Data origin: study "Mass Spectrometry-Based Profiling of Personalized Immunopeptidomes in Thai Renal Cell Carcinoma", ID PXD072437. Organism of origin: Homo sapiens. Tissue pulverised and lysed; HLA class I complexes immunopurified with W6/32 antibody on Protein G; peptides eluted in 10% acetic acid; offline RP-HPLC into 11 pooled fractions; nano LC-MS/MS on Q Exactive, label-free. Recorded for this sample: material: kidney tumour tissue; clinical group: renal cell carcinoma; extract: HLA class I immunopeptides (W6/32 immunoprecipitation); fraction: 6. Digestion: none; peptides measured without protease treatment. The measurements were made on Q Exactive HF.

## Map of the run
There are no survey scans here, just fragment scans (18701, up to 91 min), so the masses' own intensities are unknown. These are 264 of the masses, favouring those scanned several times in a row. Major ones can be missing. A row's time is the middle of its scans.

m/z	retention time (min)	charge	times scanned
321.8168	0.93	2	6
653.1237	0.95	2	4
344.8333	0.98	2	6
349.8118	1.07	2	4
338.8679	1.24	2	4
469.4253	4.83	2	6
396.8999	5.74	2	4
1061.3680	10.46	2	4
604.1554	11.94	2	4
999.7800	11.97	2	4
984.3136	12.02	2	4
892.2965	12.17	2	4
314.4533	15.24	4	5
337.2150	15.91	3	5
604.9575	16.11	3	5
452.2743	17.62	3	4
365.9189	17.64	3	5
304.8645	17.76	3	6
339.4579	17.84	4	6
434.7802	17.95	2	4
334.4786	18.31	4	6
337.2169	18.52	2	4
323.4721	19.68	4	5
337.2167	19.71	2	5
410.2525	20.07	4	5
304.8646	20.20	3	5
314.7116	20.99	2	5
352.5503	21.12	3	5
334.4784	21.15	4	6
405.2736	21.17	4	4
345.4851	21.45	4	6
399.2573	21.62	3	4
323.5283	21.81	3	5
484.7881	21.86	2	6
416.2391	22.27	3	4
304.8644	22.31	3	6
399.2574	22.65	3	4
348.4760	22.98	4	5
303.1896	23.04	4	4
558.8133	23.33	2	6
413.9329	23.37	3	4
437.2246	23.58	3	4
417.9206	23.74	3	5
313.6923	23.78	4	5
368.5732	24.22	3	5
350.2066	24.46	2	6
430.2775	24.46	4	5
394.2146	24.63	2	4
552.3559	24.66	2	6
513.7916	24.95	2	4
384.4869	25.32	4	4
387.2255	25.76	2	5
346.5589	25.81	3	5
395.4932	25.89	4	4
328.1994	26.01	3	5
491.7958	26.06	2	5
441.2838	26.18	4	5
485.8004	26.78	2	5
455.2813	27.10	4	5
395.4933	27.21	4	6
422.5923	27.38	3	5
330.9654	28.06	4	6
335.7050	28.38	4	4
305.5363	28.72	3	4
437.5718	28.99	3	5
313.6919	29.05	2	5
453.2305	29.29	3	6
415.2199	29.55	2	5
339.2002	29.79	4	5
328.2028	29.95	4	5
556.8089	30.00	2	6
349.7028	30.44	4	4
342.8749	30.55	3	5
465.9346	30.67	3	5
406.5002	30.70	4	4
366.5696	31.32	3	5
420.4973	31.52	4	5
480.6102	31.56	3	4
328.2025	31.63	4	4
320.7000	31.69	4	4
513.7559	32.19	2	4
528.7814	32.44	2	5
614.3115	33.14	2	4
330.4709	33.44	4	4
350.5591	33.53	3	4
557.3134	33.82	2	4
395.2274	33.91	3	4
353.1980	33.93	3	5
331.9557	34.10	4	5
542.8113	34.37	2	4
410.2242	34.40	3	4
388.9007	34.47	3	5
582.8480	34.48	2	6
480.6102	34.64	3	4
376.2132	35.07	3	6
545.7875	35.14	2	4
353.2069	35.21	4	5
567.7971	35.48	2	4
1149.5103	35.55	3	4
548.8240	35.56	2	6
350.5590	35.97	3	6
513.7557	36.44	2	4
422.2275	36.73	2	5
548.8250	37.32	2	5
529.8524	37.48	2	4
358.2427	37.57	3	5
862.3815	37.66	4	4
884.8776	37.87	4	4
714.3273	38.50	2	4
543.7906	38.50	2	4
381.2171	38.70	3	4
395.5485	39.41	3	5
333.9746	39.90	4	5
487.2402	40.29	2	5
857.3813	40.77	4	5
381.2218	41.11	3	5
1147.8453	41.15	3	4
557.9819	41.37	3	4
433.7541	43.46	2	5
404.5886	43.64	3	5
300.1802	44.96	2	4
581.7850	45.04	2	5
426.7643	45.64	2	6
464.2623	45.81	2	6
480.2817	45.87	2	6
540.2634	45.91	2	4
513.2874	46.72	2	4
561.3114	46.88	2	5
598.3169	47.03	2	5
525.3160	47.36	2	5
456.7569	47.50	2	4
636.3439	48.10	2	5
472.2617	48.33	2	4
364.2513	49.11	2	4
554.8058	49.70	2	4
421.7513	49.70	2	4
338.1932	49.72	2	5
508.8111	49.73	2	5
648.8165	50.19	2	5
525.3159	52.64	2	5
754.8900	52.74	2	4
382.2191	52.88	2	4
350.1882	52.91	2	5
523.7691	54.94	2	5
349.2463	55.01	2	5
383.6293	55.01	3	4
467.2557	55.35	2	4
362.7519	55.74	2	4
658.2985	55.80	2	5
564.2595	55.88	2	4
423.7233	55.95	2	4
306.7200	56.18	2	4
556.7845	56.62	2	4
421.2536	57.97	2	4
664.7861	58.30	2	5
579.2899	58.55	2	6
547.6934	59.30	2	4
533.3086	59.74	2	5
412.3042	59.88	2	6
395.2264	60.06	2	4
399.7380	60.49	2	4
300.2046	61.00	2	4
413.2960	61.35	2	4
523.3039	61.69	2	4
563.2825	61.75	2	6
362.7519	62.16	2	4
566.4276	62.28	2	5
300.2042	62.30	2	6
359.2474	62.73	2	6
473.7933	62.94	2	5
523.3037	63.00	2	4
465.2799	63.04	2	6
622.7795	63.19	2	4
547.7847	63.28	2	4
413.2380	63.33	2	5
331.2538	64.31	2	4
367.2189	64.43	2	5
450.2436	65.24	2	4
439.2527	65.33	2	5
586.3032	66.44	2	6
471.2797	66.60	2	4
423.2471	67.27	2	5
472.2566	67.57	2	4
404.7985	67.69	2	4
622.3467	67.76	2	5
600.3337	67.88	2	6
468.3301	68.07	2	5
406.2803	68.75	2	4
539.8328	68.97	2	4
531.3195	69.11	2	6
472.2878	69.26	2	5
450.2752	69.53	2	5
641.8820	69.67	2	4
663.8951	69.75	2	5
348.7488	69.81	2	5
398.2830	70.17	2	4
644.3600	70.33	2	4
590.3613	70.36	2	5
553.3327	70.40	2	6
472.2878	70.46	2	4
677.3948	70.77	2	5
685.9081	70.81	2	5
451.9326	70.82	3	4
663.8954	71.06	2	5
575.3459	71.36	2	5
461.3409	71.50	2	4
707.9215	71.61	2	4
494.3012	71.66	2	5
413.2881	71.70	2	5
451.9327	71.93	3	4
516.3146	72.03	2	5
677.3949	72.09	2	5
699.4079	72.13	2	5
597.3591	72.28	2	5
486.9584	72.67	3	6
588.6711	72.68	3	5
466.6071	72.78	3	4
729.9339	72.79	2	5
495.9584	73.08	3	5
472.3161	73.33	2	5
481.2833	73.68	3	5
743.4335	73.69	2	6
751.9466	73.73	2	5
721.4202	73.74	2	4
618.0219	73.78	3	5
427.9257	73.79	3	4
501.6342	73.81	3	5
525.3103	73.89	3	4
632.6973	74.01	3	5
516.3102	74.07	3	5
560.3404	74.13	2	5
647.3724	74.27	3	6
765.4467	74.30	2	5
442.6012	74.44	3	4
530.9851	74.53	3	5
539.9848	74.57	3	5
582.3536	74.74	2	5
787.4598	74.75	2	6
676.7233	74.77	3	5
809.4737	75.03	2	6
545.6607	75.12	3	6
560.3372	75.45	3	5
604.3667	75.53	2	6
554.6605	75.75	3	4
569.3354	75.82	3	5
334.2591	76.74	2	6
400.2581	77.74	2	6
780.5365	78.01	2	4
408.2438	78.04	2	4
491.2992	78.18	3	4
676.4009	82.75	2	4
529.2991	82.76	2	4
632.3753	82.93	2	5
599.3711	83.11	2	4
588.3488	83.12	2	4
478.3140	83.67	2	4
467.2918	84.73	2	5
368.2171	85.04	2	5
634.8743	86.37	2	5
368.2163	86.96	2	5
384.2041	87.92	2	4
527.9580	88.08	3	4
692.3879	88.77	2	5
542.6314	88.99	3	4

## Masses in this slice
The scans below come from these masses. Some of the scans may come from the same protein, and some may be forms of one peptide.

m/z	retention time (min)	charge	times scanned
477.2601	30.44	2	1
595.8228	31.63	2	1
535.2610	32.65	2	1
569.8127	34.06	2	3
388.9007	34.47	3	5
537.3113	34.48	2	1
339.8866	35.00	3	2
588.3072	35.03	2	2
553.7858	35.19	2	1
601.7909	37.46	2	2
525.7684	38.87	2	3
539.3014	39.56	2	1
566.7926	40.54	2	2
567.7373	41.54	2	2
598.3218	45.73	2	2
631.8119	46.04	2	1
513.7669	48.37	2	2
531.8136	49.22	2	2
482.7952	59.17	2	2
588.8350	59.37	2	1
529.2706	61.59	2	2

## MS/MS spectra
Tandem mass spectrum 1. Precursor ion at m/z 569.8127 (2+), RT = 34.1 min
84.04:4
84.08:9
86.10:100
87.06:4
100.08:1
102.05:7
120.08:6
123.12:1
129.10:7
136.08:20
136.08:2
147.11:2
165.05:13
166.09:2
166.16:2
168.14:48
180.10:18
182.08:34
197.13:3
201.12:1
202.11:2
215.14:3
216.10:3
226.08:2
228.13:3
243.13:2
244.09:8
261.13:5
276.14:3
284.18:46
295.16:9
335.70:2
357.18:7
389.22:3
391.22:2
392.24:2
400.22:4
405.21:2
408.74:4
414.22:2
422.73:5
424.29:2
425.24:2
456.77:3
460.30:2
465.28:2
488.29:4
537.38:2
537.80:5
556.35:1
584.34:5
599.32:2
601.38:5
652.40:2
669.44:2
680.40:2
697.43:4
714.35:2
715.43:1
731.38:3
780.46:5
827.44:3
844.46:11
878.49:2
Matched peaks:
imm(L/I)	86.10
y1	182.08
imm(Y)	136.08
b7	844.46
imm(K-NH3)	84.08
y2	295.16
NE internal	244.09
LNE internal	357.18
imm(E)	102.05
b2	261.13
b7 2+	422.73
b7-CH4SO	780.46
b5	601.38
imm(E-H2O)	84.04
b4	488.29
imm(N)	87.06
b2-CH4SO	197.13
b3	389.22
LN internal	228.13
EL-CO internal	215.14
M[+15.9949]K internal	276.14
b7-NH3	827.44
NE-CO internal	216.10
y7	878.49
b4-CH4SO	424.29
EL internal	243.13
b7-NH3 2+	414.22
NE-H2O internal	226.08
b5-CH4SO	537.38
Best candidate: LM[+15.9949]KVLNELY
Assignment confidence: near certain, 99%
Protein: SLIT-ROBO Rho GTPase-activating protein 1 (SRGAP1, Q7Z6B7) (or a close relative)

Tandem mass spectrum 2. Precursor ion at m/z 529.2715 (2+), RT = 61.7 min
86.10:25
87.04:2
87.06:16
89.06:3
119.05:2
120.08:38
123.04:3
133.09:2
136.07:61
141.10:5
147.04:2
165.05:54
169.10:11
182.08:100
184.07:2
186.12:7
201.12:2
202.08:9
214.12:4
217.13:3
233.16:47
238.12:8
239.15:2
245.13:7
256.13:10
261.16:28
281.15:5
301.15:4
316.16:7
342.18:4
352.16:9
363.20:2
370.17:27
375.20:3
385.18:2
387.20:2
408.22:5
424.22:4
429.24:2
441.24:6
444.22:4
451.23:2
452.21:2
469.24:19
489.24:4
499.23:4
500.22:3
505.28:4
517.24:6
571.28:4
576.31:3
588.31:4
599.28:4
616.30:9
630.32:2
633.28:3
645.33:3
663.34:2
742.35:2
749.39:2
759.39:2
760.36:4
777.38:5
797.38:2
Matched peaks:
y1	182.08
imm(Y)	136.07
a2	233.16
imm(F)	120.08
b2	261.16
PASN internal	370.17
imm(L/I)	86.10
PASNV internal	469.24
imm(N)	87.06
PA internal	169.10
PAS internal	256.13
SN internal	202.08
PAS-H2O internal	238.12
FPA internal	316.16
NV-CO internal	186.12
FP internal	245.13
b7	777.38
y2	281.15
b3	408.22
PA-CO internal	141.10
b4	505.28
SNV internal	301.15
b7-NH3	760.36
NV internal	214.12
y6-NH3	633.28
b5	576.31
b6-H2O	645.33
FP-CO internal	217.13
SN-H2O internal	184.07
b6	663.34
y7	797.38
a7	749.39
Best candidate: FIFPASNVY
Assignment confidence: near certain, 99%
Protein: Ubiquitin carboxyl-terminal hydrolase 9X (USP9X, Q93008)

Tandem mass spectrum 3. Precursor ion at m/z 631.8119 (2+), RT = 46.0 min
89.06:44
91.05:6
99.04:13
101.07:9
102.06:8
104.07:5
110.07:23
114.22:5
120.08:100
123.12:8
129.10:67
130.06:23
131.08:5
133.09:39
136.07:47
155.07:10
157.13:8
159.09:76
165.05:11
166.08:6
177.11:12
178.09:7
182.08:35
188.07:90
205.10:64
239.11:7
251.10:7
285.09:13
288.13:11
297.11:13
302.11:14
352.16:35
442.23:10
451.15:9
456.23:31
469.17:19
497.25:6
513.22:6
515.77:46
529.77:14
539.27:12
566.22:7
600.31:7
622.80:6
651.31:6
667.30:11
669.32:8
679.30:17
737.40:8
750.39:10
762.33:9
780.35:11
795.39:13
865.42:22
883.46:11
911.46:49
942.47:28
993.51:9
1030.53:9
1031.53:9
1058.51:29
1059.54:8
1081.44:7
Matched peaks:
imm(F)	120.08
imm(W)	159.09
y1	205.10
b8	911.46
y2	352.16
b8 2+	456.23
b9	1058.51
y6	865.42
b9 2+	529.77
a8	883.46
y5	750.39
imm(Q)	101.07
a9 isotope	1031.53
y7	993.51
a9	1030.53
imm(E)	102.06
b6	669.32
prec-H2O 2+	622.80
b5	513.22
y7 2+	497.25
Best candidate: [-17.0265]-QSAKDRLEFW
Assignment confidence: near certain, 99%
Protein: Nesprin-1 (SYNE1, Q8NF91)

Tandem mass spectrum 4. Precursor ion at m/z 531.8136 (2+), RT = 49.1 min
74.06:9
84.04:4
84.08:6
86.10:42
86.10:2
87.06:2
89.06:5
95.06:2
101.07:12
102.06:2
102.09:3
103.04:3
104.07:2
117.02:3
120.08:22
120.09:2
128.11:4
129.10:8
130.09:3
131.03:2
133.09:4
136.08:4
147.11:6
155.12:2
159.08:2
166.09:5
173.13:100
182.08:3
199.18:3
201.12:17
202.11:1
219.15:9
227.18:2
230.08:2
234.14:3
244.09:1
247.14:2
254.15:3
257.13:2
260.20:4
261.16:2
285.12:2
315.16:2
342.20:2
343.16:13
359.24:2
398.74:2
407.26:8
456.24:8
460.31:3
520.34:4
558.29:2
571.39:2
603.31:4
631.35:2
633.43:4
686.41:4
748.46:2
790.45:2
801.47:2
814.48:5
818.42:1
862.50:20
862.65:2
Matched peaks:
a2	173.13
imm(L/I)	86.10
imm(F)	120.08
y7	862.50
b2	201.12
NDL internal	343.16
a1	74.06
y1-H2O	129.10
y3	407.26
NDLL internal	456.24
imm(K-NH3)	84.08
y1	147.11
y2	260.20
y4	520.34
y5	633.43
y1-NH3	130.09
LL-CO internal	199.18
ND internal	230.08
imm(N)	87.06
y6	748.46
LL internal	227.18
LF internal	261.16
b3	315.16
DLL internal	342.20
Best candidate: TVNDLLFLK
Assignment confidence: near certain, 99%
Protein: Liprin-beta-2 (PPFIBP2, Q8ND30)

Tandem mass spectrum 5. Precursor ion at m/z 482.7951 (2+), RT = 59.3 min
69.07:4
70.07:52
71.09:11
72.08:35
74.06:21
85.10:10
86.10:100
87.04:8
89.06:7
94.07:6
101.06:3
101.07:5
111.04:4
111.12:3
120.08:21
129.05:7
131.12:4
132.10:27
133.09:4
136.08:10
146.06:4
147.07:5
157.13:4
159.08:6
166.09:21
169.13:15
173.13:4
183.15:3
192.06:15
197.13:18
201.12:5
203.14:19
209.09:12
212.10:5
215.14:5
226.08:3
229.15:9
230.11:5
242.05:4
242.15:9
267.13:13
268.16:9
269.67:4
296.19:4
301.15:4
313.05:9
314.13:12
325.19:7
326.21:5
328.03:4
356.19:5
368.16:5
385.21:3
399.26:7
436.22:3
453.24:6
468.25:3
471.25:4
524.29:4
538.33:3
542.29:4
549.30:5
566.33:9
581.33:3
Matched peaks:
imm(L/I)	86.10
imm(P)	70.07
imm(V)	72.08
y1	132.10
y2	203.14
PV internal	197.13
PV-CO internal	169.13
PVA internal	268.16
b5	566.33
b2	242.15
y4	399.26
NPL internal	325.19
b4	453.24
b3	356.19
NP internal	212.10
imm(Q)	101.07
b5-NH3	549.30
b4-NH3	436.22
a5	538.33
Best candidate: LQNPLPVAL
Assignment confidence: near certain, 99%
Protein: Protein-glutamine gamma-glutamyltransferase 2 (TGM2, P21980)

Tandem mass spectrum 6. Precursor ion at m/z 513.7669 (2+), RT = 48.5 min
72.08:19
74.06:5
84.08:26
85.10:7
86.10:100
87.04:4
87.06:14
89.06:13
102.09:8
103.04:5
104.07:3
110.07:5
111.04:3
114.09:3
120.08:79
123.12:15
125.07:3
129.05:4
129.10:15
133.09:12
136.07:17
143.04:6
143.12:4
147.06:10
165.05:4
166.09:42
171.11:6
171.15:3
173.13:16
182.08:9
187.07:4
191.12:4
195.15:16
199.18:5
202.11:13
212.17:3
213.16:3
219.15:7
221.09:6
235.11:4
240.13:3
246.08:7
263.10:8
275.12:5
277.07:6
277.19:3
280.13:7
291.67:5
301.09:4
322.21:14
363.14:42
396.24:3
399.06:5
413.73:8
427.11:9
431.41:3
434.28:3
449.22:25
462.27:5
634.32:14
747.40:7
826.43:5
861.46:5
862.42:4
Matched peaks:
imm(L/I)	86.10
imm(F)	120.08
y1	166.09
imm(K-NH3)	84.08
imm(V)	72.08
imm(N)	87.06
b6	634.32
y2-NH3	263.10
y2	280.13
b7	747.40
b4	462.27
Best candidate: KSFVDGLNF
Assignment confidence: near certain, 98%
Protein: Protein Tob1 (TOB1, P50616)

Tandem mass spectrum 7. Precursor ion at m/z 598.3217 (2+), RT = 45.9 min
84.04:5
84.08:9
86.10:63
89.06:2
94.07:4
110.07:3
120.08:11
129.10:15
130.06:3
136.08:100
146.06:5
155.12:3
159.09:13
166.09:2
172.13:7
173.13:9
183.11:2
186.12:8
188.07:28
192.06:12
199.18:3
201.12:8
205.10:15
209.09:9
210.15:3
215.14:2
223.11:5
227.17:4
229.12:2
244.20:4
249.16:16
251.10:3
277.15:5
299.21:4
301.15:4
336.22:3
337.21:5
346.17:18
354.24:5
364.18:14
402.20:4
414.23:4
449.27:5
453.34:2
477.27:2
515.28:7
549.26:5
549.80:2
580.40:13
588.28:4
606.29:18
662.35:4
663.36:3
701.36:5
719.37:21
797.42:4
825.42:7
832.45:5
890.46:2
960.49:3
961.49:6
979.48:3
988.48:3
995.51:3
Matched peaks:
imm(Y)	136.08
imm(L/I)	86.10
y6	719.37
b3-H2O	346.17
y5	606.29
YI-CO internal	249.16
y1	205.10
b3	364.18
imm(W)	159.09
imm(K-NH3)	84.08
a2	173.13
b2	201.12
GK internal	186.12
y6-H2O	701.36
YI internal	277.15
y4	549.26
a4	449.27
SY-CO internal	223.11
y7	832.45
GKDT internal	402.20
II internal	227.17
y5-H2O	588.28
GKD internal	301.15
IGK internal	299.21
IGKD internal	414.23
SY internal	251.10
II-CO internal	199.18
y8	995.51
b4	477.27
b2-H2O	183.11
Best candidate: LSYIIGKDTW
Assignment confidence: very likely, 85%
Not ruled out: ISYIIGKDTW (long shot, 10%)
The I/L forms fit the peaks equally well.
Protein: Complement C3 (C3, P01024)

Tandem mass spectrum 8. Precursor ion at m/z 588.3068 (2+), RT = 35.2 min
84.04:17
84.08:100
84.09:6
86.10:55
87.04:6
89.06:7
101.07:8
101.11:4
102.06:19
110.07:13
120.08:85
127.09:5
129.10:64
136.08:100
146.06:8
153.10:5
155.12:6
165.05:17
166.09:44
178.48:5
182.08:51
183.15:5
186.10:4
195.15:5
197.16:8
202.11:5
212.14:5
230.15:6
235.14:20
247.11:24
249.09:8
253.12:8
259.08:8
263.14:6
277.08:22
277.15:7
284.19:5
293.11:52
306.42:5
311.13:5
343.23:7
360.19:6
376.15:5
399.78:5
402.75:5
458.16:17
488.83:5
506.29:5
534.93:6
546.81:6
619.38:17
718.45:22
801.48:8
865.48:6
Matched peaks:
imm(K-NH3)	84.08
imm(Y)	136.08
imm(L/I)	86.10
y2-H2O	293.11
y1	182.08
b6	718.45
imm(E)	102.06
y3	458.16
b5	619.38
imm(E-H2O)	84.04
b3	343.23
LVM[+15.9949] internal	360.19
b2	230.15
b7	865.48
b4	506.29
y2	311.13
VM[+15.9949]E internal	376.15
b2-H2O	212.14
a1	101.11
Best candidate: KTLYLVM[+15.9949]EY
Assignment confidence: near certain, 99%
Protein: Serine/threonine-protein kinase MARK1 (MARK1, Q9P0L2) (or a close relative)

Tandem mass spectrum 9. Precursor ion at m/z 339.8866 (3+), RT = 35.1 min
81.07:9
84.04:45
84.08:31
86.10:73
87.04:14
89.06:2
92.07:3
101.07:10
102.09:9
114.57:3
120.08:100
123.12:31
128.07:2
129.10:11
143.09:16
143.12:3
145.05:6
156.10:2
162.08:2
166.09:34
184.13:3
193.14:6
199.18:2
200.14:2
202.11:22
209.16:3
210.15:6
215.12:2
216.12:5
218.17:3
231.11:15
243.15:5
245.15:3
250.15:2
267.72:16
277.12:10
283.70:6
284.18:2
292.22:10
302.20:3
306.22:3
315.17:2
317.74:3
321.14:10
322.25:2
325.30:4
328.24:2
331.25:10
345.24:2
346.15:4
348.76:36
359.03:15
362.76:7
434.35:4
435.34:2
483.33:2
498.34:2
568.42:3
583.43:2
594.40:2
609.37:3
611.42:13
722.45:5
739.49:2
Matched peaks:
imm(F)	120.08
imm(L/I)	86.10
imm(Q-NH3)	84.04
y1	166.09
imm(K-NH3)	84.08
b6	611.42
imm(Q)	101.07
y2-NH3	277.12
b7 2+	362.76
b6 2+	306.22
b6-NH3	594.40
b3	328.24
b2	200.14
a6	583.43
b5	498.34
Best candidate: KAKIGLIQF
Assignment confidence: near certain, 99%
Protein: T-complex protein 1 subunit delta (CCT4, P50991)

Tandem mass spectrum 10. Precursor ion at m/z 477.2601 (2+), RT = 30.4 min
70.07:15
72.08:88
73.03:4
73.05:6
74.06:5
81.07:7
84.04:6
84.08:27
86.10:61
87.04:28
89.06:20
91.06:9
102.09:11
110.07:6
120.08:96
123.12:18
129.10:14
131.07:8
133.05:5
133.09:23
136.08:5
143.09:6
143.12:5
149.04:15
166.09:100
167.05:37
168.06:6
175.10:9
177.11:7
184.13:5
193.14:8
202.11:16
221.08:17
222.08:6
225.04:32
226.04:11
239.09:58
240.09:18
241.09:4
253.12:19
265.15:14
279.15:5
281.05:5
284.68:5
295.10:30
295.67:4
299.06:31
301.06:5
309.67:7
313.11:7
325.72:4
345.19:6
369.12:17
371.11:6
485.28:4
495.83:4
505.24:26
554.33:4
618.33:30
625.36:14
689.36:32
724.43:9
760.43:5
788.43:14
Matched peaks:
y1	166.09
imm(F)	120.08
imm(V)	72.08
imm(L/I)	86.10
b7	689.36
b6	618.33
imm(K-NH3)	84.08
b5	505.24
b5 2+	253.12
b8	788.43
y2	265.15
b7-CH4SO	625.36
b8-CH4SO	724.43
b6 2+	309.67
b7 2+	345.19
a8	760.43
b6-CH4SO	554.33
Best candidate: KSAAM[+15.9949]LAVF
Assignment confidence: near certain, 98%
Protein: Sterol O-acyltransferase 1 (SOAT1, P35610)

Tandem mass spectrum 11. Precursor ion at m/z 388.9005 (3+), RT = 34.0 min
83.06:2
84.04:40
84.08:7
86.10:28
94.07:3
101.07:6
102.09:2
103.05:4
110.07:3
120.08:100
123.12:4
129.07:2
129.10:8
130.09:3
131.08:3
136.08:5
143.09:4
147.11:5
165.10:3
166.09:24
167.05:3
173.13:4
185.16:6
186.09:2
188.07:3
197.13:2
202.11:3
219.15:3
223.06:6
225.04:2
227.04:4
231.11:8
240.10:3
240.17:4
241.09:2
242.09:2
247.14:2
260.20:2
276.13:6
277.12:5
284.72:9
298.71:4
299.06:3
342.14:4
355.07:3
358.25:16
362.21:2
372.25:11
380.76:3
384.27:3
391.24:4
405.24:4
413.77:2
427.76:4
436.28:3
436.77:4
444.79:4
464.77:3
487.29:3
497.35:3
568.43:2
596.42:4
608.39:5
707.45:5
Matched peaks:
b2-NH3 2+	120.08
imm(Q-NH3)	84.04
imm(L/I)	86.10
y1	166.09
b6 2+	372.25
imm(K-NH3)	84.08
imm(Q)	101.07
y2-H2O	276.13
y2-NH3	277.12
b7-NH3 2+	427.76
b5	596.42
b5 2+	298.71
b4-H2O 2+	240.17
b4	497.35
b7 2+	436.28
VF-CO internal	219.15
b3	384.27
VF internal	247.14
a5	568.43
Best candidate: RVKLVFQQF
Assignment confidence: near certain, 99%
Protein: Complement C1r subcomponent (C1R, P00736)

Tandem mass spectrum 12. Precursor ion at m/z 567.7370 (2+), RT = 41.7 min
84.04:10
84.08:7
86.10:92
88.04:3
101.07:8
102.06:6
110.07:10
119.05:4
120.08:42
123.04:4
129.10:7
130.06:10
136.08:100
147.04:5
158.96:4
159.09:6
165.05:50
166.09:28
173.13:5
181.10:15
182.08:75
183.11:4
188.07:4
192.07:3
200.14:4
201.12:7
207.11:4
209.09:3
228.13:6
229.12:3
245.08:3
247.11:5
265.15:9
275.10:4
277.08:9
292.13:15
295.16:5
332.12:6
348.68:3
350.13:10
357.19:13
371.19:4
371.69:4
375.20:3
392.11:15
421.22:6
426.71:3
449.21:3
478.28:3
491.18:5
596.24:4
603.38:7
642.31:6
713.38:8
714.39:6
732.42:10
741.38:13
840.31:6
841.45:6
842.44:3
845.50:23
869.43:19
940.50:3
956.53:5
Matched peaks:
imm(Y)	136.08
imm(L/I)	86.10
y1	182.08
imm(F)	120.08
M[+15.9949]ED internal	392.11
imm(E-H2O)	84.04
b3	350.13
M[+15.9949]E internal	277.08
DL-CO internal	201.12
b7	840.31
b3-H2O	332.12
imm(E)	102.06
VM[+15.9949] internal	247.11
y2	295.16
DVM[+15.9949]E internal	491.18
a2	207.11
b5	596.24
ED internal	245.08
DL internal	229.12
b4	449.21
imm(D)	88.04
Best candidate: FSDVM[+15.9949]EDLY
Assignment confidence: near certain, 99%
Protein: Ribonucleoside-diphosphate reductase large subunit (RRM1, P23921)

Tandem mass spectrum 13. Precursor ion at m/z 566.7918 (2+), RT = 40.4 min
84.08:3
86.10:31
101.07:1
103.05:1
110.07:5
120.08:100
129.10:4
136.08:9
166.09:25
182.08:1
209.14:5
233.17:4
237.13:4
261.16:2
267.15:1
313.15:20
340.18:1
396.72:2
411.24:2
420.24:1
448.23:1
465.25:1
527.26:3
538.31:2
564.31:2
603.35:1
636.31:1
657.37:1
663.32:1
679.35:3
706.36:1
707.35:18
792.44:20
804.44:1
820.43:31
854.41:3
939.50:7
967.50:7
Matched peaks:
imm(F)	120.08
imm(L/I)	86.10
b7	820.43
y1	166.09
a7	792.44
y2	313.15
b6	707.35
imm(Y)	136.08
b8	967.50
a8	939.50
IF-CO internal	233.17
a6	679.35
IF internal	261.16
b3	448.23
b5	636.31
imm(Q)	101.07
Best candidate: YQRSTAIFF
Assignment confidence: near certain, 99%
Protein: Cation-independent mannose-6-phosphate receptor (IGF2R, P11717)

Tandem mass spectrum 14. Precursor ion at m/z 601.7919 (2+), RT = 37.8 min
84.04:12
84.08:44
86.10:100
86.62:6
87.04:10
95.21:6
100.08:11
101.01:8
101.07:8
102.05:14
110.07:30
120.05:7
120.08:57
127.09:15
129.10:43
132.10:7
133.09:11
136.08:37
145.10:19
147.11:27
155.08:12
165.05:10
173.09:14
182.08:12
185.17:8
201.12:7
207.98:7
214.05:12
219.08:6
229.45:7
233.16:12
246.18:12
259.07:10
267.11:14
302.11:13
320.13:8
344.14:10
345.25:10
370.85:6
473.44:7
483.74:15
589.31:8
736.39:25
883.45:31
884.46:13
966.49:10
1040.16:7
Matched peaks:
imm(F)	120.08
imm(K-NH3)	84.08
y1-H2O	129.10
y7	883.45
y1	147.11
y6	736.39
a2	145.10
imm(E)	102.05
b2	173.09
b3-H2O	302.11
b2-H2O	155.08
y2	246.18
imm(E-H2O)	84.04
y3	345.25
y8-CH4SO	966.49
DEV internal	344.14
b3	320.13
y5	589.31
Best candidate: ATM[+15.9949]FFDEVVK
Assignment confidence: near certain, 99%
Protein: Coenzyme Q-binding protein COQ10 homolog A, mitochondrial (COQ10A, Q96MF6)

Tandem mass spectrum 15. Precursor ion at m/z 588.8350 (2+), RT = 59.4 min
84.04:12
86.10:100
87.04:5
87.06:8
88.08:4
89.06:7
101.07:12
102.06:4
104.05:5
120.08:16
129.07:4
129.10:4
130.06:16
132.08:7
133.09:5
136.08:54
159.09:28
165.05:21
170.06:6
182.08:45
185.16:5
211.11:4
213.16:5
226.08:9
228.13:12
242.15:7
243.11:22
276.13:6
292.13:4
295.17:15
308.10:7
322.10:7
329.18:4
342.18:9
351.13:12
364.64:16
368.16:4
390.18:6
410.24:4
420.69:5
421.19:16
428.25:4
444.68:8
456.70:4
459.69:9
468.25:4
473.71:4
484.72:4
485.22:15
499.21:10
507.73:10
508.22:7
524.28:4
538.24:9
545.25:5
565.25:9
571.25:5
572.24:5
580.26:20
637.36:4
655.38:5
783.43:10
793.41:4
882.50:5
Matched peaks:
imm(L/I)	86.10
imm(Y)	136.08
y1	182.08
y2	295.17
imm(Q-NH3)	84.04
imm(Q)	101.07
b2	228.13
b7	783.43
b3	342.18
imm(N)	87.06
b6	655.38
b8	882.50
b6-H2O	637.36
b5-H2O	524.28
NLSL internal	428.25
b2-NH3	211.11
SLQ internal	329.18
Best candidate: VQNLSLQVLY
Assignment confidence: near certain, 99%
Protein: Sphingosine-1-phosphate phosphatase 2 (SGPP2, Q8IWX5)

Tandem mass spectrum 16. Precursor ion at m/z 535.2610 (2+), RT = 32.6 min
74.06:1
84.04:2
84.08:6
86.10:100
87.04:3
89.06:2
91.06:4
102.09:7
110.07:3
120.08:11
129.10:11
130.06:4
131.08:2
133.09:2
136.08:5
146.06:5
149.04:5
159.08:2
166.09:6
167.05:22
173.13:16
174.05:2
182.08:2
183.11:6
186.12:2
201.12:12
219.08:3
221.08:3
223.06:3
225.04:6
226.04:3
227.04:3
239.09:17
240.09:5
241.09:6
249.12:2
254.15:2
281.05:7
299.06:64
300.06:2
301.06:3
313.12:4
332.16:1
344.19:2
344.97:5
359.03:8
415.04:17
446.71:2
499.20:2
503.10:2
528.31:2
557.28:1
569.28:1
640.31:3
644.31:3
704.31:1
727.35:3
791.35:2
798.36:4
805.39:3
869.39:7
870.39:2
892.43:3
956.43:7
Matched peaks:
imm(L/I)	86.10
a2	173.13
b2	201.12
imm(F)	120.08
y8	956.43
y7	869.39
y1	166.09
imm(K-NH3)	84.08
b2-H2O	183.11
y6	798.36
y2	313.12
y8-CH4SO	892.43
y7-CH4SO	805.39
b3-H2O	254.15
y3	499.20
y2-CH4SO	249.12
SAGK internal	344.19
Best candidate: ISAGKNWM[+15.9949]F
Assignment confidence: near certain, 99%
Protein: Calcium homeostasis endoplasmic reticulum protein (CHERP, Q8IWX8)

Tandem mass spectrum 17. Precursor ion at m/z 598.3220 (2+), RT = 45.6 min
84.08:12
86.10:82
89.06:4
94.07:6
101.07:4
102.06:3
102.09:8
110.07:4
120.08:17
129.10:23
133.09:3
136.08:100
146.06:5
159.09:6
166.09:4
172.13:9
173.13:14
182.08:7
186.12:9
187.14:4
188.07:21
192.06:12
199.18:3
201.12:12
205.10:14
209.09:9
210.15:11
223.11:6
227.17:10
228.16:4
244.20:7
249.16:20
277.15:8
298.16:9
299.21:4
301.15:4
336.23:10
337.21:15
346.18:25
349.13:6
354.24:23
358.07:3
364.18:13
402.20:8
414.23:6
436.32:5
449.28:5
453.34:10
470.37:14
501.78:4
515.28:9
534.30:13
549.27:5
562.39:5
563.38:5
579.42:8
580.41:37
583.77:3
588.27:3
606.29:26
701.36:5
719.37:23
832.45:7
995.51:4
Same precursor as scan 7 and at about the same time. The peaks in common include that scan's b2, b3, y1, y4, y5, y6, y7 and y8.
Matched peaks:
imm(Y)	136.08
imm(L/I)	86.10
y5	606.29
b3-H2O	346.18
y6	719.37
YI-CO internal	249.16
a2	173.13
y1	205.10
b3	364.18
imm(K-NH3)	84.08
b2	201.12
II internal	227.17
GK internal	186.12
GKDT internal	402.20
YI internal	277.15
y7	832.45
imm(W)	159.09
IGKD internal	414.23
y4	549.27
y6-H2O	701.36
IGK internal	299.21
GKD internal	301.15
y8	995.51
II-CO internal	199.18
y5-H2O	588.27
Best candidate: LSYIIGKDTW
Assignment confidence: very likely, 85%
Not ruled out: ISYIIGKDTW (long shot, 10%)
The I/L forms fit the peaks equally well.
Protein: Complement C3 (C3, P01024)

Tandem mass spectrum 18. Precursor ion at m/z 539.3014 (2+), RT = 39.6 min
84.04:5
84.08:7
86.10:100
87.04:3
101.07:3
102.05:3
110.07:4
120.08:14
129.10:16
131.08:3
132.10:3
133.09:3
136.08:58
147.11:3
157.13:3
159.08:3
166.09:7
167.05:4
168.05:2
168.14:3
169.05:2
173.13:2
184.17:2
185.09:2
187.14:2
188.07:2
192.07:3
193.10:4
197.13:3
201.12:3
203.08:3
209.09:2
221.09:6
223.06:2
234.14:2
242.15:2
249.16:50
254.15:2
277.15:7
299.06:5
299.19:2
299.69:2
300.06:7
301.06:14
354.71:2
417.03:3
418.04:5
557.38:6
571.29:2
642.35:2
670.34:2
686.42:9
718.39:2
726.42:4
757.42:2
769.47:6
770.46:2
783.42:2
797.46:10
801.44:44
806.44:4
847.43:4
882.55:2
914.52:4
Matched peaks:
imm(L/I)	86.10
imm(Y)	136.08
a2	249.16
y7	801.44
y6	686.42
b2	277.15
y5	557.38
imm(E-H2O)	84.04
y8	914.52
b7	847.43
imm(E)	102.05
y1	132.10
Best candidate: YIDEGRLVL
Assignment confidence: near certain, 99%
Protein: Sterol O-acyltransferase 1 (SOAT1, P35610)

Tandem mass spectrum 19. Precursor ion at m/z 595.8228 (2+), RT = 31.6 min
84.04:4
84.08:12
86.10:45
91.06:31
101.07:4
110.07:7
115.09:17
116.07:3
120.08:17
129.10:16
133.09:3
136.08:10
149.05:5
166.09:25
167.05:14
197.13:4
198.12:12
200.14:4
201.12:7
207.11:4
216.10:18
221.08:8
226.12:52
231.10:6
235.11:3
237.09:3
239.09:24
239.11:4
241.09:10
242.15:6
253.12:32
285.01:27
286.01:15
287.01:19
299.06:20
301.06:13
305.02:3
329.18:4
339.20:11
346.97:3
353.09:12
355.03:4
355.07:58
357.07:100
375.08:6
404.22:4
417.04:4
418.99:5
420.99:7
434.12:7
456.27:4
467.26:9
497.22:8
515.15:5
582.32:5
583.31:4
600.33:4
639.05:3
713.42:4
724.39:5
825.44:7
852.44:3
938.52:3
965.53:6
Matched peaks:
b2	226.12
imm(L/I)	86.10
y2	253.12
y1	166.09
imm(F)	120.08
imm(K-NH3)	84.08
a2	198.12
b3	339.20
b4	467.26
b7	825.44
y8	965.53
y6	724.39
imm(Q)	101.07
imm(E-H2O)	84.04
b7-H2O 2+	404.22
y2-H2O	235.11
y7	852.44
Best candidate: PQIQKTEISF
Assignment confidence: near certain, 99%
Protein: Sodium/potassium-transporting ATPase subunit beta-1 (ATP1B1, P05026)

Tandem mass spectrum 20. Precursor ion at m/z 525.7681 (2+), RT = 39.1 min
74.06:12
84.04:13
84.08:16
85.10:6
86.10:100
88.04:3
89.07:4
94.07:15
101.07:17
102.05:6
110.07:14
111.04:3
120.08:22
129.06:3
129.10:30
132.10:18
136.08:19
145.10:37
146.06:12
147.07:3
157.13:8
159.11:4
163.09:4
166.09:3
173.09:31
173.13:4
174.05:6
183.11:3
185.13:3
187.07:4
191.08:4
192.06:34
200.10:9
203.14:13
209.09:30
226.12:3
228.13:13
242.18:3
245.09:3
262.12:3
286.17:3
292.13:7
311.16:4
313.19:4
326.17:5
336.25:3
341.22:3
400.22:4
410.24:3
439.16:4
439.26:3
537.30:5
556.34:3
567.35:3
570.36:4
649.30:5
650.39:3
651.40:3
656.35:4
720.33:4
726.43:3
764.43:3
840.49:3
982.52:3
Matched peaks:
imm(L/I)	86.10
imm(Y)	136.08
y1	132.10
imm(Q)	101.07
imm(Q-NH3)	84.04
y2	203.14
b2	292.13
b5	649.30
y3-H2O	313.19
b3	439.16
b6	720.33
y2-H2O	185.13
PLAQ internal	410.24
Best candidate: YQM[+15.9949]PLAQAL
Assignment confidence: very likely, 95%
Protein: Piezo-type mechanosensitive ion channel component 1 (PIEZO1, Q92508)

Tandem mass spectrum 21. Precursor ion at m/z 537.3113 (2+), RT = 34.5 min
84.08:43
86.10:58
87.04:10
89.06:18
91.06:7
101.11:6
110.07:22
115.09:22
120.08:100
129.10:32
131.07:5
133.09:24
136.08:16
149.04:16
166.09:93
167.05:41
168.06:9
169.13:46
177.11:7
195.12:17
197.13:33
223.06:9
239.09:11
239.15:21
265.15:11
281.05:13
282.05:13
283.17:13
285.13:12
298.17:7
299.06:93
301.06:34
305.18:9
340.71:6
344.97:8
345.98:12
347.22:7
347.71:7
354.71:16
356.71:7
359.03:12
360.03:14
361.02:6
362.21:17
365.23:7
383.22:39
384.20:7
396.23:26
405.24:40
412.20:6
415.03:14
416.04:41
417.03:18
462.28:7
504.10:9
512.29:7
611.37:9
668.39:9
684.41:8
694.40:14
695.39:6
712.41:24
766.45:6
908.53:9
Matched peaks:
imm(F)	120.08
y1	166.09
imm(K-NH3)	84.08
b7 2+	405.24
b7-H2O 2+	396.23
b6	712.41
imm(H)	110.07
y3	362.21
b6-H2O	694.40
y2	265.15
b5	611.37
b8	908.53
a6	684.41
b6 2+	356.71
VTP internal	298.17
b3	365.23
b6-H2O 2+	347.71
b3-H2O	347.22
VHF internal	384.20
b4	512.29
a1	101.11
Best candidate: KVHFVTPVF
Assignment confidence: near certain, 99%
Protein: Arylsulfatase L (ARSL, P51690)

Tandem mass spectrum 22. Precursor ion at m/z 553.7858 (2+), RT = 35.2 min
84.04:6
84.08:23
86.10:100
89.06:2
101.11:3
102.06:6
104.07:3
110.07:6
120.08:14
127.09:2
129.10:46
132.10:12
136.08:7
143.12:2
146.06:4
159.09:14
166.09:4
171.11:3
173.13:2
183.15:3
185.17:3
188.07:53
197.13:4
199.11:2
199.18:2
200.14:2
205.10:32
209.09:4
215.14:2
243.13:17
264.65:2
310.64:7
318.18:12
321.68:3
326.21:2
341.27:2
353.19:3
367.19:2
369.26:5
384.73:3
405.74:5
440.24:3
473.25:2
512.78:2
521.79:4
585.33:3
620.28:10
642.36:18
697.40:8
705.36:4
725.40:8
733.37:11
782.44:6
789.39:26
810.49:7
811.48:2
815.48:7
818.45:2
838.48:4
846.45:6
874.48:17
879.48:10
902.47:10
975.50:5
Matched peaks:
imm(L/I)	86.10
y1	205.10
b7	789.39
b6	642.36
a8	874.48
imm(W)	159.09
y2	318.18
b8	902.47
imm(E-H2O)	84.04
imm(E)	102.06
b3	369.26
b8-CH4SO	838.48
b5	585.33
b6 2+	321.68
a3	341.27
Best candidate: RVISEGM[+15.9949]LW
Assignment confidence: near certain, 99%
Protein: F-box/WD repeat-containing protein 11 (FBXW11, Q9UKB1)

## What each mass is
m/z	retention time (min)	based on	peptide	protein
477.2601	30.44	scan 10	KSAAM[+15.9949]LAVF	SOAT1
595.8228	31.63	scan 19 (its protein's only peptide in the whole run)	PQIQKTEISF	ATP1B1 (rests on one peptide)
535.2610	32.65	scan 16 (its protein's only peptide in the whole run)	ISAGKNWM[+15.9949]F	CHERP (rests on one peptide)
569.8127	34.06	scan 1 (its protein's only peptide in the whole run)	LM[+15.9949]KVLNELY	SRGAP1 (or a close relative) (rests on one peptide)
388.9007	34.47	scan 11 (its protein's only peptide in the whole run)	RVKLVFQQF	C1R (rests on one peptide)
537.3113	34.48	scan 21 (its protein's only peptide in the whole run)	KVHFVTPVF	ARSL (rests on one peptide)
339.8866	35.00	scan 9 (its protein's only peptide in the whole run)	KAKIGLIQF	CCT4 (rests on one peptide)
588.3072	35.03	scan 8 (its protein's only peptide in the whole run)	KTLYLVM[+15.9949]EY	MARK1 (or a close relative) (rests on one peptide)
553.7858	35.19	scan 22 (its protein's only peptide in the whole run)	RVISEGM[+15.9949]LW	FBXW11 (rests on one peptide)
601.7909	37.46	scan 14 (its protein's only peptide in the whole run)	ATM[+15.9949]FFDEVVK	COQ10A (rests on one peptide)
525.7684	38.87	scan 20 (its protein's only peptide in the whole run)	YQM[+15.9949]PLAQAL	PIEZO1 (rests on one peptide)
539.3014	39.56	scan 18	YIDEGRLVL	SOAT1
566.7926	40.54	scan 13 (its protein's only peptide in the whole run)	YQRSTAIFF	IGF2R (rests on one peptide)
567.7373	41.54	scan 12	FSDVM[+15.9949]EDLY	RRM1
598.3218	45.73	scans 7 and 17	LSYIIGKDTW	C3
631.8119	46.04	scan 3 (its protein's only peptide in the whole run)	[-17.0265]-QSAKDRLEFW	SYNE1 (rests on one peptide)
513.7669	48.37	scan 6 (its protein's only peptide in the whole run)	KSFVDGLNF	TOB1 (rests on one peptide)
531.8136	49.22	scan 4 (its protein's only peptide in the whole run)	TVNDLLFLK	PPFIBP2 (rests on one peptide)
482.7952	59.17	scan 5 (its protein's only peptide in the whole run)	LQNPLPVAL	TGM2 (rests on one peptide)
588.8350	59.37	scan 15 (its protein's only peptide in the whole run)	VQNLSLQVLY	SGPP2 (rests on one peptide)
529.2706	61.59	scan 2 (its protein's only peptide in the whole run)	FIFPASNVY	USP9X (rests on one peptide)

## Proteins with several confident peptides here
- Scans 10 and 18: 2 peptides of Sterol O-acyltransferase 1 (SOAT1, P35610). These scans cover residues 161-169 and 445-453 of its 550 residues.